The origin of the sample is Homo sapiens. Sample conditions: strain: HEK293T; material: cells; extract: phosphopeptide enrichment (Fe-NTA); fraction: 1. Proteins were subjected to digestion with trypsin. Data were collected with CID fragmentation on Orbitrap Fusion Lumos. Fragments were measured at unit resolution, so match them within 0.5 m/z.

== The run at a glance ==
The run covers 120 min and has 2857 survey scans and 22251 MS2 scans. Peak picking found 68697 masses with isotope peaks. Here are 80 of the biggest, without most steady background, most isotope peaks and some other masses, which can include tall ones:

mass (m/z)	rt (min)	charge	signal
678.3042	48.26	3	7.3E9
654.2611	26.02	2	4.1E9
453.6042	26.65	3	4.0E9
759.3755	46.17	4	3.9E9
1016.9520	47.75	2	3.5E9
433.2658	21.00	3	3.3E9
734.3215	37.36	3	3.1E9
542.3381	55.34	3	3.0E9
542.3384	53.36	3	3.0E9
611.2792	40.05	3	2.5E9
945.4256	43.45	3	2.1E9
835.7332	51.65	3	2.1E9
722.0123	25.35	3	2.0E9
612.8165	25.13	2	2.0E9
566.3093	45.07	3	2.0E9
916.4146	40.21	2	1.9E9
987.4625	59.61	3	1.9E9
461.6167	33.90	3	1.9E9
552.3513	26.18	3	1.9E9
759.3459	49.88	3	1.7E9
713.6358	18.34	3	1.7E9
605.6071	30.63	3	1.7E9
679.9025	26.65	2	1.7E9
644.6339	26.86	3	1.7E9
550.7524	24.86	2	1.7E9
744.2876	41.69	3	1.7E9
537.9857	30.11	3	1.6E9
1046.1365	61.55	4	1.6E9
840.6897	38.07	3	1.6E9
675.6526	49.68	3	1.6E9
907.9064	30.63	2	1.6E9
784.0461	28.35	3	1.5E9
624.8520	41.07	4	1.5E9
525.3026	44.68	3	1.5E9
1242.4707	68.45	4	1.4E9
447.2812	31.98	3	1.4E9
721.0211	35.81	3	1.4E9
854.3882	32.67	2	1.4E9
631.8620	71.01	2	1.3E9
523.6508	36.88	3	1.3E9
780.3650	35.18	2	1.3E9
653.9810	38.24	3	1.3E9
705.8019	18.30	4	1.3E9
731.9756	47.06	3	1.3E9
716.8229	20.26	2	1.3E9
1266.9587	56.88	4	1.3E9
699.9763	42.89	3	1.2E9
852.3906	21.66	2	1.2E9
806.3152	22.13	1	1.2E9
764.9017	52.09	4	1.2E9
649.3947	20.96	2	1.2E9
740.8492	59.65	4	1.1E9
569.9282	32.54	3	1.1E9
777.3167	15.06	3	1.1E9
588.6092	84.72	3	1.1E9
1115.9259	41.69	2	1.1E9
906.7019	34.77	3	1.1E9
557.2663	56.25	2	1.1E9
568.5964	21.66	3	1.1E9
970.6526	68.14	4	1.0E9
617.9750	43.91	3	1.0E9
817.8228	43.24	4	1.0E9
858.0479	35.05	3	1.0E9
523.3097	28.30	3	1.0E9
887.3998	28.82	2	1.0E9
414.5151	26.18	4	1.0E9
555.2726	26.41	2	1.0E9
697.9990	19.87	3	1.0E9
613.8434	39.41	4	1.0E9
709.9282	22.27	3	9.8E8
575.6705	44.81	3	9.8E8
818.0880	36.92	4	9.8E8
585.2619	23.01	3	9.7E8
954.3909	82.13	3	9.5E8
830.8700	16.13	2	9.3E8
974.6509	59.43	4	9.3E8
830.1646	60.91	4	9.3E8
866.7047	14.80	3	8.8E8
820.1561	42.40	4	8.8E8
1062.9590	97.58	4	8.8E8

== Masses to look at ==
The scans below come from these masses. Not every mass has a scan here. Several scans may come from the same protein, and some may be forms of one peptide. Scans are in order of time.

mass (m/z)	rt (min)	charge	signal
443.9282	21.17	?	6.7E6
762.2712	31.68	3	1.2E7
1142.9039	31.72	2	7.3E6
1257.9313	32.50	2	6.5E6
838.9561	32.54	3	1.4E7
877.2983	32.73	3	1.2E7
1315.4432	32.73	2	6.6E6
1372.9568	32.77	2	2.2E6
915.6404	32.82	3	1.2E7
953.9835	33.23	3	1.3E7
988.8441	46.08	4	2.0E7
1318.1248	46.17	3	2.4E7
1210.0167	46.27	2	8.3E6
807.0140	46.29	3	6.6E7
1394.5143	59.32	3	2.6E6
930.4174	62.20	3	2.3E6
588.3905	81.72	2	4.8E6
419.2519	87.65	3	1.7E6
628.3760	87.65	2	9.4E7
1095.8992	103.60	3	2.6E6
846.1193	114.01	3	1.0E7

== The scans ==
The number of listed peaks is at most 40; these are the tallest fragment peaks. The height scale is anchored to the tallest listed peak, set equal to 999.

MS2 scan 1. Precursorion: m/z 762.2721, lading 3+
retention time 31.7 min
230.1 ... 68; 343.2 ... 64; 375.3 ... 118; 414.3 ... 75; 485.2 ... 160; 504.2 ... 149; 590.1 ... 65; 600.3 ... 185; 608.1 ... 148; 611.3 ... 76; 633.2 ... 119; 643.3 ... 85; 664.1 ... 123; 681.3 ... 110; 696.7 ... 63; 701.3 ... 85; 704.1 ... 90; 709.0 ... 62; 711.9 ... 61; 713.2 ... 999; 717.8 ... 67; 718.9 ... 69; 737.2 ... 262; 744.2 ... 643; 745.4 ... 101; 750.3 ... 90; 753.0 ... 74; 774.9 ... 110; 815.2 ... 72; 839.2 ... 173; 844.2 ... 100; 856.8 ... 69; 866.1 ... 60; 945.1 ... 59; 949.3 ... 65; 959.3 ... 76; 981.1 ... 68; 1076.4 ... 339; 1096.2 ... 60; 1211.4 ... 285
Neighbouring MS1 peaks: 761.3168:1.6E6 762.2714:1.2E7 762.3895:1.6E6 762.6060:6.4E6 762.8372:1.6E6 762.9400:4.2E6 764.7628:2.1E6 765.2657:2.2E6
Plausible peptides:
* (tmt)-LAADEDDDDDDEEDDDED, high
From: Nucleophosmin (NPM1, P06748)
Fragment ions: 1076.4 [b17++]; 1211.4 [y10+]; 737.2 [y6+]; 600.3 [b4+]; 839.2 [b13++]; 485.2 [b3+]; 608.1 [y5+]; 774.9 [b12++]; 701.3 [b11-H2O++ or a5+]; 959.3 [b7+]; 414.3 [b2+]; 590.1 [y5-H2O+]; 343.2 [b1+]; 1096.2 [y9+]; 866.1 [y7+]

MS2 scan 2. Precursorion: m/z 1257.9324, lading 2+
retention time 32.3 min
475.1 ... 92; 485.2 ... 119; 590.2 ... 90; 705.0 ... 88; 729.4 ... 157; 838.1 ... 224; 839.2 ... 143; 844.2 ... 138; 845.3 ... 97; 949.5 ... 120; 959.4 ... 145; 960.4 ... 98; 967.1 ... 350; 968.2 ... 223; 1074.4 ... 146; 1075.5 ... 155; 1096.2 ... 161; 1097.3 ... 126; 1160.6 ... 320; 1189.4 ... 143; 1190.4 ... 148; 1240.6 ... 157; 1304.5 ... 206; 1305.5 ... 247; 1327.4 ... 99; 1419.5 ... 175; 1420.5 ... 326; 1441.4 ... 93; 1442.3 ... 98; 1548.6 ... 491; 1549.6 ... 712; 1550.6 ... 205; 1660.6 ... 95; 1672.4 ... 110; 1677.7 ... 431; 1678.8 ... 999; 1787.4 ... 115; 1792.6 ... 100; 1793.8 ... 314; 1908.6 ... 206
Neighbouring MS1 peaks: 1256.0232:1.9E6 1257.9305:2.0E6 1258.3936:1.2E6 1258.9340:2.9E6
Relative to scan 1, the neutral mass is about 230.06 Da heavier. Recurring here: that scan's b3+ and b7+. Moved by the same mass: that scan's y5+ to 838.1 (y7+ here), y6+ to 967.1 (y8+ here), y7+ to 1096.2 (y9+ here), y10+ to 1441.4 (y12+ here).
Plausible peptides:
* (tmt)-LAADEDDDDDDEEDDDEDDD, high
From: Nucleophosmin (NPM1, P06748)
Fragment ions: 1548.6 [b12+]; 1677.7 [b13+]; 967.1 [y8+]; 838.1 [y7+]; 968.2 [y8+ 13C]; 1304.5 [b10+]; 1419.5 [b11+]; 1096.2 [y9+]; 729.4 [b5+]; 1074.4 [b8+]; 959.4 [b7+]; 1189.4 [b9+]; 839.2 [y7+ 13C]; 844.2 [b6+]; 1097.3 [y9+ 13C]; 485.2 [b3+]; 1792.6 [b14+]; 1442.3 [y12+ 13C]; 960.4 [b7+ 13C]; 1441.4 [y12+]; 475.1 [y4-H2O+]

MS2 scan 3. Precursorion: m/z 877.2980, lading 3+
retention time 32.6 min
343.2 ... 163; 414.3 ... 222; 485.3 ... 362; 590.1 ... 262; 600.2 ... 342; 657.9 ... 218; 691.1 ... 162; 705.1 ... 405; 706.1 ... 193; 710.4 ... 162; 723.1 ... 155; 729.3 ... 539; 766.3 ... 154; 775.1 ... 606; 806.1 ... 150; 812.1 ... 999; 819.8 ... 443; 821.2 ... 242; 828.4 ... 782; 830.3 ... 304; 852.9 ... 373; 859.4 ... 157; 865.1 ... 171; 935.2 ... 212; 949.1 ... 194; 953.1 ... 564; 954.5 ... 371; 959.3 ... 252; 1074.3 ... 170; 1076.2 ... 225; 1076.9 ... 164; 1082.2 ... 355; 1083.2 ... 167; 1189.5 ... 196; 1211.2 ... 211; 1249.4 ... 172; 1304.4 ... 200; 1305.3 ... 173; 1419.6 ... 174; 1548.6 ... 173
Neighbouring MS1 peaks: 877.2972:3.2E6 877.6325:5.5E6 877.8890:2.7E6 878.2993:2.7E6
Against scan 2, this peptide measures about 115.02 Da heavier. Shared peaks include scan 2's b3+, b5+, b7+, b8+, b9+, b10+, b11+ and b12+. Shifted by that mass: scan 2's y7+ to 953.1 (y8+ here), y8+ to 1082.2 (y9+ here), y9+ to 1211.2 (y10+ here).
Plausible peptides:
* (tmt)-LAADEDDDDDDEEDDDEDDDD, high
From: Nucleophosmin (NPM1, P06748)
Fragment ions: 775.1 [b12++]; 953.1 [y8+]; 729.3 [b5+]; 705.1 [y6-H2O+]; 954.5 [b15++]; 485.3 [b3+]; 1082.2 [y9+]; 600.2 [b4+]; 830.3 [b13-H2O++]; 590.1 [y5-H2O+]; 959.3 [b7+]; 1076.2 [b17++]; 414.3 [b2+]; 935.2 [y8-H2O+]; 1211.2 [y10+]; 1304.4 [b10+]; 1189.5 [b9+]; 706.1 [y6-H2O+ 13C]; 1419.6 [b11+]; 1305.3 [b10+ 13C]; 1548.6 [b12+]; 1249.4 [b20++]; 1074.3 [b8+]; 1083.2 [y9+ 13C]; 343.2 [b1+]; 710.4 [b11++]; 723.1 [y6+]

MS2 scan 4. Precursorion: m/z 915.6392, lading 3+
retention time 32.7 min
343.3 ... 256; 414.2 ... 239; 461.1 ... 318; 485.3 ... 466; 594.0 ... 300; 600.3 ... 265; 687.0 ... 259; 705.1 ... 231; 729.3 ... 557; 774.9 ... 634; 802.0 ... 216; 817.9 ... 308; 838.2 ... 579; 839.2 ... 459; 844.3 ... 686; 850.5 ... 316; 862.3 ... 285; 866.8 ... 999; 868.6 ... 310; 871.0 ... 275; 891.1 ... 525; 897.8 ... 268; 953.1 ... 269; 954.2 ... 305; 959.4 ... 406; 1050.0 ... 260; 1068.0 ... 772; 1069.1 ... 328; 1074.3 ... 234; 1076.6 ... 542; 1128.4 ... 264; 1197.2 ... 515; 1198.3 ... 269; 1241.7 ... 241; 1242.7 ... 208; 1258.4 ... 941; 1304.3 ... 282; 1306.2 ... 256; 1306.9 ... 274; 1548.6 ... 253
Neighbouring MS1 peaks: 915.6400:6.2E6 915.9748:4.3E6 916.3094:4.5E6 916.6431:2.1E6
Relative to scan 3, this peptide measures about 115.02 Da heavier. Shared peaks include that scan's b5+, b7+, b8+, b10+, b12+, b12++, b15++ and b17++. Moved by the same mass, divided by the ion's charge: that scan's b20++ to 1306.9 (b21++ here), y6+ to 838.2 (y7+ here), y8+ to 1068.0 (y9+ here), y9+ to 1197.2 (y10+ here).
Plausible peptides:
* (tmt)-LAADEDDDDDDEEDDDEDDDDD, high
From: Nucleophosmin (NPM1, P06748)
Fragment ions: 1068.0 [y9+]; 844.3 [b6+]; 774.9 [b12++]; 838.2 [y7+]; 729.3 [b5+]; 1076.6 [b17++]; 1197.2 [y10+]; 485.3 [b3+]; 959.4 [b7+]; 1069.1 [y9+ 13C]; 954.2 [b15++]; 594.0 [y5+]; 1304.3 [b10+]; 1306.9 [b21++]; 1198.3 [y10+ 13C]; 953.1 [y8+]; 600.3 [b4+]; 1050.0 [y9-H2O+]; 343.3 [b1+]; 1548.6 [b12+]; 414.2 [b2+]; 1074.3 [b8+]; 705.1 [y6-H2O+]

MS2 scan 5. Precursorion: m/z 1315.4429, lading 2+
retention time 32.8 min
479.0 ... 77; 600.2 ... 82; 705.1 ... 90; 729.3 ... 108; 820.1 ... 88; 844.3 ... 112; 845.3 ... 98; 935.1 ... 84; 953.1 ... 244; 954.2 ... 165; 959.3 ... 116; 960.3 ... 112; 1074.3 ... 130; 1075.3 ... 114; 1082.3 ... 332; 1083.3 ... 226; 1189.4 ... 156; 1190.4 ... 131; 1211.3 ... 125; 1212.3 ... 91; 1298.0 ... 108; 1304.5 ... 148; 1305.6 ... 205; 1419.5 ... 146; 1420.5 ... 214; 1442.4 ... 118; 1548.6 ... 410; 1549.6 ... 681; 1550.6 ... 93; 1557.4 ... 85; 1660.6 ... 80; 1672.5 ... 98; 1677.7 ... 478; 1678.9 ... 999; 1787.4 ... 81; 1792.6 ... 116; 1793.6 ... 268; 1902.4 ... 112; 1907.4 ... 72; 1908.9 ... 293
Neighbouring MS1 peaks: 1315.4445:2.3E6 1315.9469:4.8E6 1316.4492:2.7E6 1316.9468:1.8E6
Same neutral mass as scan 3, at another charge and at about the same time. The peaks in common include scan 3's b8+, b9+, b10+, b11+, b12+, y8+, y9+ and y10+.
Plausible peptides:
* (tmt)-LAADEDDDDDDEEDDDEDDDD, high
From: Nucleophosmin (NPM1, P06748)
Fragment ions: 1677.7 [b13+]; 1548.6 [b12+]; 1082.3 [y9+]; 953.1 [y8+]; 1083.3 [y9+ 13C]; 954.2 [y8+ 13C]; 1189.4 [b9+]; 1304.5 [b10+]; 1419.5 [b11+]; 1190.4 [b9+ 13C]; 1074.3 [b8+]; 1211.3 [y10+]; 959.3 [b7+]; 1792.6 [b14+]; 844.3 [b6+]; 729.3 [b5+]; 1212.3 [y10+ 13C]; 705.1 [y6-H2O+]; 820.1 [y7-H2O+]; 935.1 [y8-H2O+]; 600.2 [b4+]; 1660.6 [b13-NH3+]; 479.0 [y4+]; 1907.4 [b15+]

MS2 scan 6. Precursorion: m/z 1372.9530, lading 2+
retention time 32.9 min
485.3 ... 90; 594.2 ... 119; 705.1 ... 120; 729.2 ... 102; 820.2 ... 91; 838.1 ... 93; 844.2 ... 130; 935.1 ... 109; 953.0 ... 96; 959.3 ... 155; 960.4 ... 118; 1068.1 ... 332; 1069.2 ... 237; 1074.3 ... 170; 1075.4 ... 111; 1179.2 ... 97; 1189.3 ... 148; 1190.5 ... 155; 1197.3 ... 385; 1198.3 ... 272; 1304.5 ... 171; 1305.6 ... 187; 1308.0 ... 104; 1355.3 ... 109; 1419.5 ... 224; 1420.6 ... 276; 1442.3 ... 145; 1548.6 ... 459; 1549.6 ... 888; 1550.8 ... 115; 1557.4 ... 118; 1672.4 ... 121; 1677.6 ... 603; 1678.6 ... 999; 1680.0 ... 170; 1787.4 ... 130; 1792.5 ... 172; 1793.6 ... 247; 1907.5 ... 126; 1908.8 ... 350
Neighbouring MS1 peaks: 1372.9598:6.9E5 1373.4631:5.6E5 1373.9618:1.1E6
The same neutral mass as scan 4, in a different charge state and at about the same time. Recurring here: scan 4's b8+, b10+, b12+, y5+, y7+, y8+, y9+ and y10+.
Plausible peptides:
* (tmt)-LAADEDDDDDDEEDDDEDDDDD, high
From: Nucleophosmin (NPM1, P06748)
Fragment ions: 1677.6 [b13+]; 1548.6 [b12+]; 1197.3 [y10+]; 1068.1 [y9+]; 1198.3 [y10+ 13C]; 1069.2 [y9+ 13C]; 1419.5 [b11+]; 1792.5 [b14+]; 1304.5 [b10+]; 1074.3 [b8+]; 959.3 [b7+]; 1189.3 [b9+]; 844.2 [b6+]; 1907.5 [b15+]; 705.1 [y6-H2O+]; 594.2 [y5+]; 960.4 [b7+ 13C]; 1075.4 [b8+ 13C]; 935.1 [y8-H2O+]; 729.2 [b5+]; 1179.2 [y10-H2O+]; 953.0 [y8+]; 838.1 [y7+]; 820.2 [y7-H2O+]; 485.3 [b3+]

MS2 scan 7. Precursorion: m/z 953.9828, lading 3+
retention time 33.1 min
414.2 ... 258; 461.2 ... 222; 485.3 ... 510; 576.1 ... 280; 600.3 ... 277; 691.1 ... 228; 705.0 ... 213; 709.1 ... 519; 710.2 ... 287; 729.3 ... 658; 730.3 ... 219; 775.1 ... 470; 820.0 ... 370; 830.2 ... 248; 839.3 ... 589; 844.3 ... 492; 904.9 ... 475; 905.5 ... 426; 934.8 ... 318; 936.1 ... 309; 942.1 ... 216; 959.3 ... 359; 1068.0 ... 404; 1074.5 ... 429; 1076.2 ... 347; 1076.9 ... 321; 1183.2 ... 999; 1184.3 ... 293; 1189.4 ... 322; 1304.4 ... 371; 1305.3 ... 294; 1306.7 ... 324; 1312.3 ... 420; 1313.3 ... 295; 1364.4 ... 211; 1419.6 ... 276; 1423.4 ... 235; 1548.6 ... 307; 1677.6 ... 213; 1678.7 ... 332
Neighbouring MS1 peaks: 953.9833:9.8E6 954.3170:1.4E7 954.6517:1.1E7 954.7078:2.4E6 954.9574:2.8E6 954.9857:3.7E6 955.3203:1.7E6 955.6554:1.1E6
Against scan 4, this peptide measures about 115.03 Da heavier. The peaks in common include scan 4's b6+, b7+, b8+, b10+, b12+, b12++, b17++ and b21++. Shifted by that mass: scan 4's y5+ to 709.1 (y6+ here), y9+ to 1183.2 (y10+ here), y10+ to 1312.3 (y11+ here).
Plausible peptides:
* (tmt)-LAADEDDDDDDEEDDDEDDDDDD, high
From: Nucleophosmin (NPM1, P06748)
Fragment ions: 1183.2 [y10+]; 729.3 [b5+]; 839.3 [b13++]; 709.1 [y6+]; 485.3 [b3+]; 844.3 [b6+]; 775.1 [b12++]; 1074.5 [b8+]; 1312.3 [y11+]; 1304.4 [b10+]; 959.3 [b7+]; 1076.2 [b17++]; 1306.7 [b21++]; 1189.4 [b9+]; 1548.6 [b12+]; 1313.3 [y11+ 13C]; 1305.3 [b10+ 13C]; 1184.3 [y10+ 13C]; 576.1 [y5-H2O+]; 600.3 [b4+]; 1419.6 [b11+]; 414.2 [b2+]; 830.2 [b13-H2O++]; 1423.4 [y12-H2O+]; 691.1 [y6-H2O+]; 730.3 [b5+ 13C]; 1677.6 [b13+]; 1364.4 [b22++]

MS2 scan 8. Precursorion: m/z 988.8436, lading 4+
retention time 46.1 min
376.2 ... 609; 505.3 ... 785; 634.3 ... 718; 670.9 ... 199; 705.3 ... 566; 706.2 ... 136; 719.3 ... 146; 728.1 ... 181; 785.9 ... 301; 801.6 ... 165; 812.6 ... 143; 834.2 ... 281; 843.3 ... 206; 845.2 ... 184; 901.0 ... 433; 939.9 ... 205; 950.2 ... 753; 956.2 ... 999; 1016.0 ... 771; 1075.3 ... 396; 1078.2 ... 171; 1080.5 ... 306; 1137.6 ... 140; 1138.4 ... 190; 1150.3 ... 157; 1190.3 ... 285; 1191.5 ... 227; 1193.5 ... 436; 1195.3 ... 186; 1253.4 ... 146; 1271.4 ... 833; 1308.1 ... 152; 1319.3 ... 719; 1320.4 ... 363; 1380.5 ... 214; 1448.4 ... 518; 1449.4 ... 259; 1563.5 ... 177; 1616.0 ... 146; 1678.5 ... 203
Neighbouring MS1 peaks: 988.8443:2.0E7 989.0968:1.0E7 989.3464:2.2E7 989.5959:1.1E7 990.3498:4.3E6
Plausible peptides:
* LAADEDDDDDDEEDDDEDDDDDDFDDEEAEEK(tmt), high
From: Nucleophosmin (NPM1, P06748)
Fragment ions: 505.3 [y2+]; 1016.0 [y15++]; 1319.3 [b12+]; 634.3 [y3+]; 376.2 [y1+]; 705.3 [y4+]; 1448.4 [b13+]; 1193.5 [y8+]; 901.0 [y13++]; 1075.3 [b10+]; 1320.4 [b12+ 13C]; 1080.5 [y16++]; 785.9 [y11++]; 1190.3 [b11+]; 1449.4 [b13+ 13C]; 1380.5 [b24++]; 843.3 [y12++]; 1678.5 [b15+]; 670.9 [y9++]; 1138.4 [y17++]; 1195.3 [y18++]; 845.2 [b8+]; 728.1 [y10++]; 1563.5 [b14+]; 1253.4 [y19++]; 706.2 [y4+ 13C]

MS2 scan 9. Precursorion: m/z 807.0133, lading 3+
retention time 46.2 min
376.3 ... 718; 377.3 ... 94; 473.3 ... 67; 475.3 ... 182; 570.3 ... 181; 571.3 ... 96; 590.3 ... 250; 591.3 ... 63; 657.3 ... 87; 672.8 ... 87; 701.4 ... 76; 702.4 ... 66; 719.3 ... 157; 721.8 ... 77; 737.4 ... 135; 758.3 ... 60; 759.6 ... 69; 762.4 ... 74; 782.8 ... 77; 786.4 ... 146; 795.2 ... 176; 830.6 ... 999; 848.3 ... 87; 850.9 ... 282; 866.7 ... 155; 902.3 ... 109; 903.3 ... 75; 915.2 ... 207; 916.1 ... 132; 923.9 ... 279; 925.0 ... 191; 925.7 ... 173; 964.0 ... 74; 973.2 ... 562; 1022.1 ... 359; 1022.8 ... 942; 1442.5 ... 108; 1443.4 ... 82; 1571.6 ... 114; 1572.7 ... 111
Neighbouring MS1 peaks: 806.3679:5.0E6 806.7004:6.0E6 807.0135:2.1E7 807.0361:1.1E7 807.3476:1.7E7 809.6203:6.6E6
Plausible peptides:
* (tmt)-VEEDAES(ph)EDEEEEDVK(tmt), high
From: Nucleophosmin (NPM1, P06748)
Fragment ions: 1022.8 [b15++]; 376.3 [y1+]; 973.2 [b14++ or b15-H3PO4++]; 850.9 [b12++]; 923.9 [b14-H3PO4++]; 590.3 [y3+]; 915.2 [b13++]; 475.3 [y2+]; 570.3 [b3-NH3+]; 719.3 [y4+]; 866.7 [b13-H3PO4++]; 786.4 [b11++]; 737.4 [b11-H3PO4++]; 1571.6 [b11+]; 1572.7 [b11+ 13C]; 902.3 [b6+]; 1442.5 [b10+]; 377.3 [y1+ 13C]; 657.3 [b9++]; 672.8 [b10-H3PO4++]; 848.3 [y5+]; 1443.4 [b10+ 13C]; 721.8 [b10++]; 701.4 [y4-H2O+]; 903.3 [b6+ 13C]; 964.0 [b14-H2O++]; 759.6 [y10++]; 591.3 [y3+ 13C]

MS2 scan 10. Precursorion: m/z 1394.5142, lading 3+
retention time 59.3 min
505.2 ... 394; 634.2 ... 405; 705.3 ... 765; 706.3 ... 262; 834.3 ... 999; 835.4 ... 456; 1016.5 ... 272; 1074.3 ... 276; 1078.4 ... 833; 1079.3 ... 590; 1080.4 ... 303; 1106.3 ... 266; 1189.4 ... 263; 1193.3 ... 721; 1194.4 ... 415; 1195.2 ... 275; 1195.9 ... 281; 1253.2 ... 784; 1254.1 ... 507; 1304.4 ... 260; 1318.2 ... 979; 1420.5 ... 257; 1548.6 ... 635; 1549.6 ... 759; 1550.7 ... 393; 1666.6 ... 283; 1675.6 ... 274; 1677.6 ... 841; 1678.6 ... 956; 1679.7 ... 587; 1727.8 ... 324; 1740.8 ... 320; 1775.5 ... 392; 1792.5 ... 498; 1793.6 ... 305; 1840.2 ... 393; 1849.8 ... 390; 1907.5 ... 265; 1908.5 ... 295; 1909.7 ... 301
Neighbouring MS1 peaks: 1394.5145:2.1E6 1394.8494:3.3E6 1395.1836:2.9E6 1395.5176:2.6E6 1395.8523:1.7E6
Against scan 8, the neutral mass is about 229.18 Da heavier. The peaks in common include scan 8's y2+, y3+, y4+, y8+ and y19++. Shifted by that mass: scan 8's b8+ to 1074.3, b10+ to 1304.4, b12+ to 1548.6, b13+ to 1677.6, b14+ to 1792.5.
Plausible peptides:
* (tmt)-LAADEDDDDDDEEDDDEDDDDDDFDDEEAEEK(tmt), fairly high
From: Nucleophosmin (NPM1, P06748)
Fragment ions: 834.3 [y5+]; 1678.6 [b13+ 13C]; 1677.6 [b13+]; 1078.4 [y7+]; 1253.2 [y19++]; 705.3 [y4+]; 1549.6 [b12+ 13C]; 1193.3 [y8+]; 1548.6 [b12+]; 1079.3 [y7+ 13C]; 1792.5 [b14+]; 835.4 [y5+ 13C]; 1194.4 [y8+ 13C]; 634.2 [y3+]; 505.2 [y2+]; 1793.6 [b14+ 13C]; 1908.5 [b15+ 13C]; 1195.9 [y18++]; 1074.3 [b8+]; 1907.5 [b15+]; 1189.4 [b9+]; 706.3 [y4+ 13C]; 1304.4 [b10+]

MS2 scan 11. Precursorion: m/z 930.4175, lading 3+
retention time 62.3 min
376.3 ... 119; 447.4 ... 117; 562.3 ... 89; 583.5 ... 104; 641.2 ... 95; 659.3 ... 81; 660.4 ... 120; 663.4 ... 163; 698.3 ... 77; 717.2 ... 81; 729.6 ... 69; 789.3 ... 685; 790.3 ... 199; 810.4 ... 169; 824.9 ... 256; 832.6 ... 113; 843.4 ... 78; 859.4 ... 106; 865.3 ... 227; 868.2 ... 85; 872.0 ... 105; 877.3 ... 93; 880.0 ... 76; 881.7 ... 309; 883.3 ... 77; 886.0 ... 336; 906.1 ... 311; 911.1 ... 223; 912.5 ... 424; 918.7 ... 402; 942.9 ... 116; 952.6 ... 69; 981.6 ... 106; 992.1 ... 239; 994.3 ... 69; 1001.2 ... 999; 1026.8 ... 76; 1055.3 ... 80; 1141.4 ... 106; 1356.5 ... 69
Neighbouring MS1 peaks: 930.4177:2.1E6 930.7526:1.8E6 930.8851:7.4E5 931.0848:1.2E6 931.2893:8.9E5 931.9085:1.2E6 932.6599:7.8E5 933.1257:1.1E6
Plausible peptides:
* (tmt)-EDGEEPPGTSQTS(ph)PEEFTDAK(tmt), fairly high
From: U3 small nucleolar RNA-associated protein 25 homolog (UTP25, Q68CQ4)
Fragment ions: 1001.2 [y16++]; 789.3 [b5+]; 824.9 [y12++]; 992.1 [y16-H2O++]; 790.3 [b5+ 13C]; 810.4 [y5+]; 663.4 [y4+]; 660.4 [b4+]; 376.3 [y1+]; 447.4 [y2+]; 1141.4 [b9+]; 981.6 [b16-H2O++]; 583.5 [y8++]; 877.3 [b15-H3PO4++]; 562.3 [y3+]; 717.2 [y10++]; 729.6 [b12++]; 1356.5 [b11+]

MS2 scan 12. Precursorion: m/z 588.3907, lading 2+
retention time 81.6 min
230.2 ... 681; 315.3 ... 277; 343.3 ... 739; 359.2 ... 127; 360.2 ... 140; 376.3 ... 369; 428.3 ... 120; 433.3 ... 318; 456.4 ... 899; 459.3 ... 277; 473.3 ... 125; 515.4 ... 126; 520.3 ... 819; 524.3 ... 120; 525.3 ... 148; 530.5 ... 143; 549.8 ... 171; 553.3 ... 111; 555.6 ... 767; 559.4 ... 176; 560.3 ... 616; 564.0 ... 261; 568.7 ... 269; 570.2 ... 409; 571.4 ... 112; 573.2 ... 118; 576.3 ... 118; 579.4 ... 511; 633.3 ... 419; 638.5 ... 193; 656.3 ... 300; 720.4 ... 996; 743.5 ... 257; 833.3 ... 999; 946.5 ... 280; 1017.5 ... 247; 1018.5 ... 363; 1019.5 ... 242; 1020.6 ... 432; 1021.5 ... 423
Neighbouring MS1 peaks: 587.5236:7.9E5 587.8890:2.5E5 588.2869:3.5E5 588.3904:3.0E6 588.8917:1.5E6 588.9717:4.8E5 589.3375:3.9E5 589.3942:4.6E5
Plausible peptides:
* (tmt)-LLSISGK(tmt), medium
* (tmt)-LLSLSGK(tmt), very low
From: Nucleophosmin (NPM1, P06748) (or a close relative)
Fragment ions for the leading candidate: 833.3 [y6+]; 720.4 [y5+]; 456.4 [b2+]; 520.3 [y3+]; 343.3 [b1+]; 579.4 [p-H2O++]; 633.3 [y4+]; 376.3 [y1+]; 433.3 [y2+]; 656.3 [b4+]; 315.3 [a1+]; 743.5 [b5+]; 638.5 [b4-H2O+]; 525.3 [b3-H2O+]; 359.2 [y1-NH3+]; 515.4 [a3+]; 428.3 [a2+]

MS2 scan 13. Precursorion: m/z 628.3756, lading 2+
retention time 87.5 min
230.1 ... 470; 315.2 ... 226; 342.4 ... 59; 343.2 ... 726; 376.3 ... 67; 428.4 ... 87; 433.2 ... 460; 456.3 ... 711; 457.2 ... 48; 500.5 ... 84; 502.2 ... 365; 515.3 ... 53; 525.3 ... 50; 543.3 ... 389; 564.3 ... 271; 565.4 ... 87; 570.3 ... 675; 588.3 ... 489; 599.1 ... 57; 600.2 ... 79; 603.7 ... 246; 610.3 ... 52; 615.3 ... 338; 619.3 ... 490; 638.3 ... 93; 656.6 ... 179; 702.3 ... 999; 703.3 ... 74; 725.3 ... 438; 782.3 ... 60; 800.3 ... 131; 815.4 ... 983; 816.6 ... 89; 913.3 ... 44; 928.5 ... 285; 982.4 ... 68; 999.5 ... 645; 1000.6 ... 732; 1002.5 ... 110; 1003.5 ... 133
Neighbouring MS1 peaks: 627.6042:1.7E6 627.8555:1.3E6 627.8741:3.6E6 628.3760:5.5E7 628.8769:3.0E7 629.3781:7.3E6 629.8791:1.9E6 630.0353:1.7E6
Plausible peptides:
* (tmt)-LLSIS(ph)GK(tmt), medium
* (tmt)-LLSLS(ph)GK(tmt), very low
From: Nucleophosmin (NPM1, P06748) (or a close relative)
Fragment ions for the leading candidate: 702.3 [y5-H3PO4+]; 815.4 [y6-H3PO4+]; 343.2 [b1+]; 456.3 [b2+]; 619.3 [p-H2O++]; 433.2 [y2+]; 725.3 [b5-H3PO4+]; 543.3 [b3+]; 502.2 [y3-H3PO4+]; 615.3 [y4-H3PO4+]; 315.2 [a1+]; 656.6 [b4+]; 800.3 [y5+]; 638.3 [b4-H2O+]; 428.4 [a2+]; 600.2 [y3+]; 703.3 [y5-H3PO4+ 13C]; 376.3 [y1+]; 515.3 [a3+]; 525.3 [b3-H2O+]; 913.3 [y6+]

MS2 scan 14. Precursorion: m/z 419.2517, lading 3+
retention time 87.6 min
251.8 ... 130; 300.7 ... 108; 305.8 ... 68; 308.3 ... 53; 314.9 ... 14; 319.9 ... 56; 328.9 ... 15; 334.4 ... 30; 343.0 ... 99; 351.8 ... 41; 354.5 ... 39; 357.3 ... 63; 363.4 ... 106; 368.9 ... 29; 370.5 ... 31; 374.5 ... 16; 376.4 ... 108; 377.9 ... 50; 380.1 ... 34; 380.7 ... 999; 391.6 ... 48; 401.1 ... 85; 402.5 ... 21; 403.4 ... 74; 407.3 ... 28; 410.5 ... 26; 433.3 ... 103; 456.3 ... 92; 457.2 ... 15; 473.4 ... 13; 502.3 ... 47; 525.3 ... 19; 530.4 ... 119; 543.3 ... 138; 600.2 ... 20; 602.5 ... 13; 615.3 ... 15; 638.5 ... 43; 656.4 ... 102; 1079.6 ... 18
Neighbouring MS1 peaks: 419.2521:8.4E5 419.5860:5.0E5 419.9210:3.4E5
Plausible peptides:
* (tmt)-LLSIS(ph)GK(tmt), medium
* (tmt)-LLSLS(ph)GK(tmt), very low
From: Nucleophosmin (NPM1, P06748) (or a close relative)
Fragment ions for the leading candidate: 543.3 [b3+]; 251.8 [y3-H3PO4++]; 300.7 [y3++]; 363.4 [b5-H3PO4++]; 433.3 [y2+]; 656.4 [b4+]; 456.3 [b2+]; 401.1 [y5++]; 403.4 [b5-H2O++]; 357.3 [y4++]; 319.9 [b4-H2O++]; 308.3 [y4-H3PO4++]; 502.3 [y3-H3PO4+]; 638.5 [b4-H2O+]; 351.8 [y5-H3PO4++]; 600.2 [y3+]; 615.3 [y4-H3PO4+]; 457.2 [b2+ 13C]

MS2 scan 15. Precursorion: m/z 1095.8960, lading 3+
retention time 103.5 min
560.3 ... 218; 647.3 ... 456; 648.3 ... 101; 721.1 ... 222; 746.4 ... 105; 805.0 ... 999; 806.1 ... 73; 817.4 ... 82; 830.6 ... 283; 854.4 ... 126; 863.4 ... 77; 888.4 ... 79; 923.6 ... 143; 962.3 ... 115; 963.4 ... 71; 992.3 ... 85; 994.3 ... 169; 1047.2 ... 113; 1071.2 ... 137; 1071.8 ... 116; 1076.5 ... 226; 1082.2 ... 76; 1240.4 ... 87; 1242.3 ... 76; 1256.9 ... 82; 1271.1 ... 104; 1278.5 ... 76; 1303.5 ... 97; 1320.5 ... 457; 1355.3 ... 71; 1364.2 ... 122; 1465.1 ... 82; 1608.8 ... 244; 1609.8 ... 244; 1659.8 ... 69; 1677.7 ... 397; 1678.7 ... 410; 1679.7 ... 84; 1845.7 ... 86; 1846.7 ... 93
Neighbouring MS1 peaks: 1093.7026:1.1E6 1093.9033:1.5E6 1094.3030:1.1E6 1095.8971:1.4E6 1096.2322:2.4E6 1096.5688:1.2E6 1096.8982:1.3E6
Plausible peptides:
* (tmt)-QPSWDPS(ph)PVSSTVPAPSPLSAAAVSPSK(tmt), medium
* (tmt)-QPS(ph)WDPSPVSSTVPAPSPLSAAAVSPSK(tmt), very low
From: Reticulon-4 (RTN4, Q9NQC3), if the peptide is right
Fragment ions for the leading candidate: 805.0 [y15++]; 1320.5 [b24++]; 647.3 [y4+]; 1678.7 [b13+ 13C]; 1677.7 [b13+]; 1608.8 [y15+]; 1609.8 [y15+ 13C]; 721.1 [y13++]; 560.3 [y3+]; 923.6 [b15++]; 854.4 [y16++]; 1071.8 [b19-H3PO4++]; 746.4 [y5+]; 648.3 [y4+ 13C]; 1303.5 [b9+]; 1846.7 [b15+ 13C]; 1845.7 [b15+]; 992.3 [y19++]; 817.4 [y6+]; 1465.1 [y27++]; 888.4 [y7+]; 1659.8 [b13-H2O+]

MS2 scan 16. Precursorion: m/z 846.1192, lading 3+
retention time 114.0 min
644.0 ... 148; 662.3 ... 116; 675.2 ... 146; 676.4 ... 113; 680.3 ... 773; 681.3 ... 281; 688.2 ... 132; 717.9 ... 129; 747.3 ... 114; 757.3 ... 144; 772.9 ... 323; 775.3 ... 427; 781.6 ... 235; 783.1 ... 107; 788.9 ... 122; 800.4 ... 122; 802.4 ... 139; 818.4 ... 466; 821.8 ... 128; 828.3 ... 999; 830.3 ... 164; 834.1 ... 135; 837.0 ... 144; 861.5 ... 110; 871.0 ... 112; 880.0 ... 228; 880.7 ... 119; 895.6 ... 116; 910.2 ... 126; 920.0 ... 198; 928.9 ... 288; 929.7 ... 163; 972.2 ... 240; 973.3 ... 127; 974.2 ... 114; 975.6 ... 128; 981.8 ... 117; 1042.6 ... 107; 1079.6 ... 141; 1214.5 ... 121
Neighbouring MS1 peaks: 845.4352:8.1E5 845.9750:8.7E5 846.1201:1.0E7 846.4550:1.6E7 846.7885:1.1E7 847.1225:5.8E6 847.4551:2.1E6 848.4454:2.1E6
Plausible peptides:
* (tmt)-MSVQPTVSLGGFEIT(ph)PPVVLR, medium
* (tmt)-MSVQPTVS(ph)LGGFEITPPVVLR, very low
From: Nucleophosmin (NPM1, P06748), if the peptide is right
Fragment ions for the leading candidate: 680.3 [y6+]; 772.9 [b13-H2O++]; 928.9 [b15++ or b16-H3PO4++]; 681.3 [y6+ 13C]; 972.2 [b7+]; 880.0 [b15-H3PO4++]; 920.0 [b15-H2O++]; 644.0 [b11++]; 675.2 [b4+]; 973.3 [b7+ 13C]; 662.3 [y6-H2O+]; 861.5 [y7+]; 783.1 [y14++]

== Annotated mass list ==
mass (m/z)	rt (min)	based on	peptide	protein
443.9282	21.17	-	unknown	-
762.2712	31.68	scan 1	(tmt)-LAADEDDDDDDEEDDDED	NPM1
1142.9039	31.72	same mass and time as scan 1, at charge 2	(tmt)-LAADEDDDDDDEEDDDED	NPM1
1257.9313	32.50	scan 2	(tmt)-LAADEDDDDDDEEDDDEDDD	NPM1
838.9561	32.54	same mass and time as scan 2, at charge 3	(tmt)-LAADEDDDDDDEEDDDEDDD	NPM1
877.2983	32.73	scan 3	(tmt)-LAADEDDDDDDEEDDDEDDDD	NPM1
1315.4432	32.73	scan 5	(tmt)-LAADEDDDDDDEEDDDEDDDD	NPM1
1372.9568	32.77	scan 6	(tmt)-LAADEDDDDDDEEDDDEDDDDD	NPM1
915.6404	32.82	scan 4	(tmt)-LAADEDDDDDDEEDDDEDDDDD	NPM1
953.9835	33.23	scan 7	(tmt)-LAADEDDDDDDEEDDDEDDDDDD	NPM1
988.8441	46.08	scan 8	LAADEDDDDDDEEDDDEDDDDDDFDDEEAEEK(tmt)	NPM1
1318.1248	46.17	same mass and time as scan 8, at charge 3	LAADEDDDDDDEEDDDEDDDDDDFDDEEAEEK(tmt)	NPM1
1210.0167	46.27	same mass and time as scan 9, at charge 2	(tmt)-VEEDAES(ph)EDEEEEDVK(tmt)	NPM1
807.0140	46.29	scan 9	(tmt)-VEEDAES(ph)EDEEEEDVK(tmt)	NPM1
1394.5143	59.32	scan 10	(tmt)-LAADEDDDDDDEEDDDEDDDDDDFDDEEAEEK(tmt)	NPM1
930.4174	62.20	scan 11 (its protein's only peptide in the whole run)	(tmt)-EDGEEPPGTSQTS(ph)PEEFTDAK(tmt)	UTP25 (rests on one peptide)
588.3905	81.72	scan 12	(tmt)-LLSISGK(tmt) (I or L uncertain)	NPM1 (or a close relative)
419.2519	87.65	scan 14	(tmt)-LLSIS(ph)GK(tmt) (I or L uncertain)	NPM1 (or a close relative)
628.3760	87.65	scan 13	(tmt)-LLSIS(ph)GK(tmt) (I or L uncertain)	NPM1 (or a close relative)
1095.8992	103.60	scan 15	(tmt)-QPSWDPS(ph)PVSSTVPAPSPLSAAAVSPSK(tmt) (uncertain)	RTN4, if the peptide is right
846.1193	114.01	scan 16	(tmt)-MSVQPTVSLGGFEIT(ph)PPVVLR (uncertain)	NPM1, if the peptide is right

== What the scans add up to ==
- Scans 1, 2, 3, 4, 5, 6, 7, 8, 9, 10, 12, 13 and 14: 8 peptides of Nucleophosmin (NPM1, P06748). These scans cover residues 119-141 and 158-189 of its 294 residues. 1 of the peptides could also come from a close relative. Scan 16 may belong here too.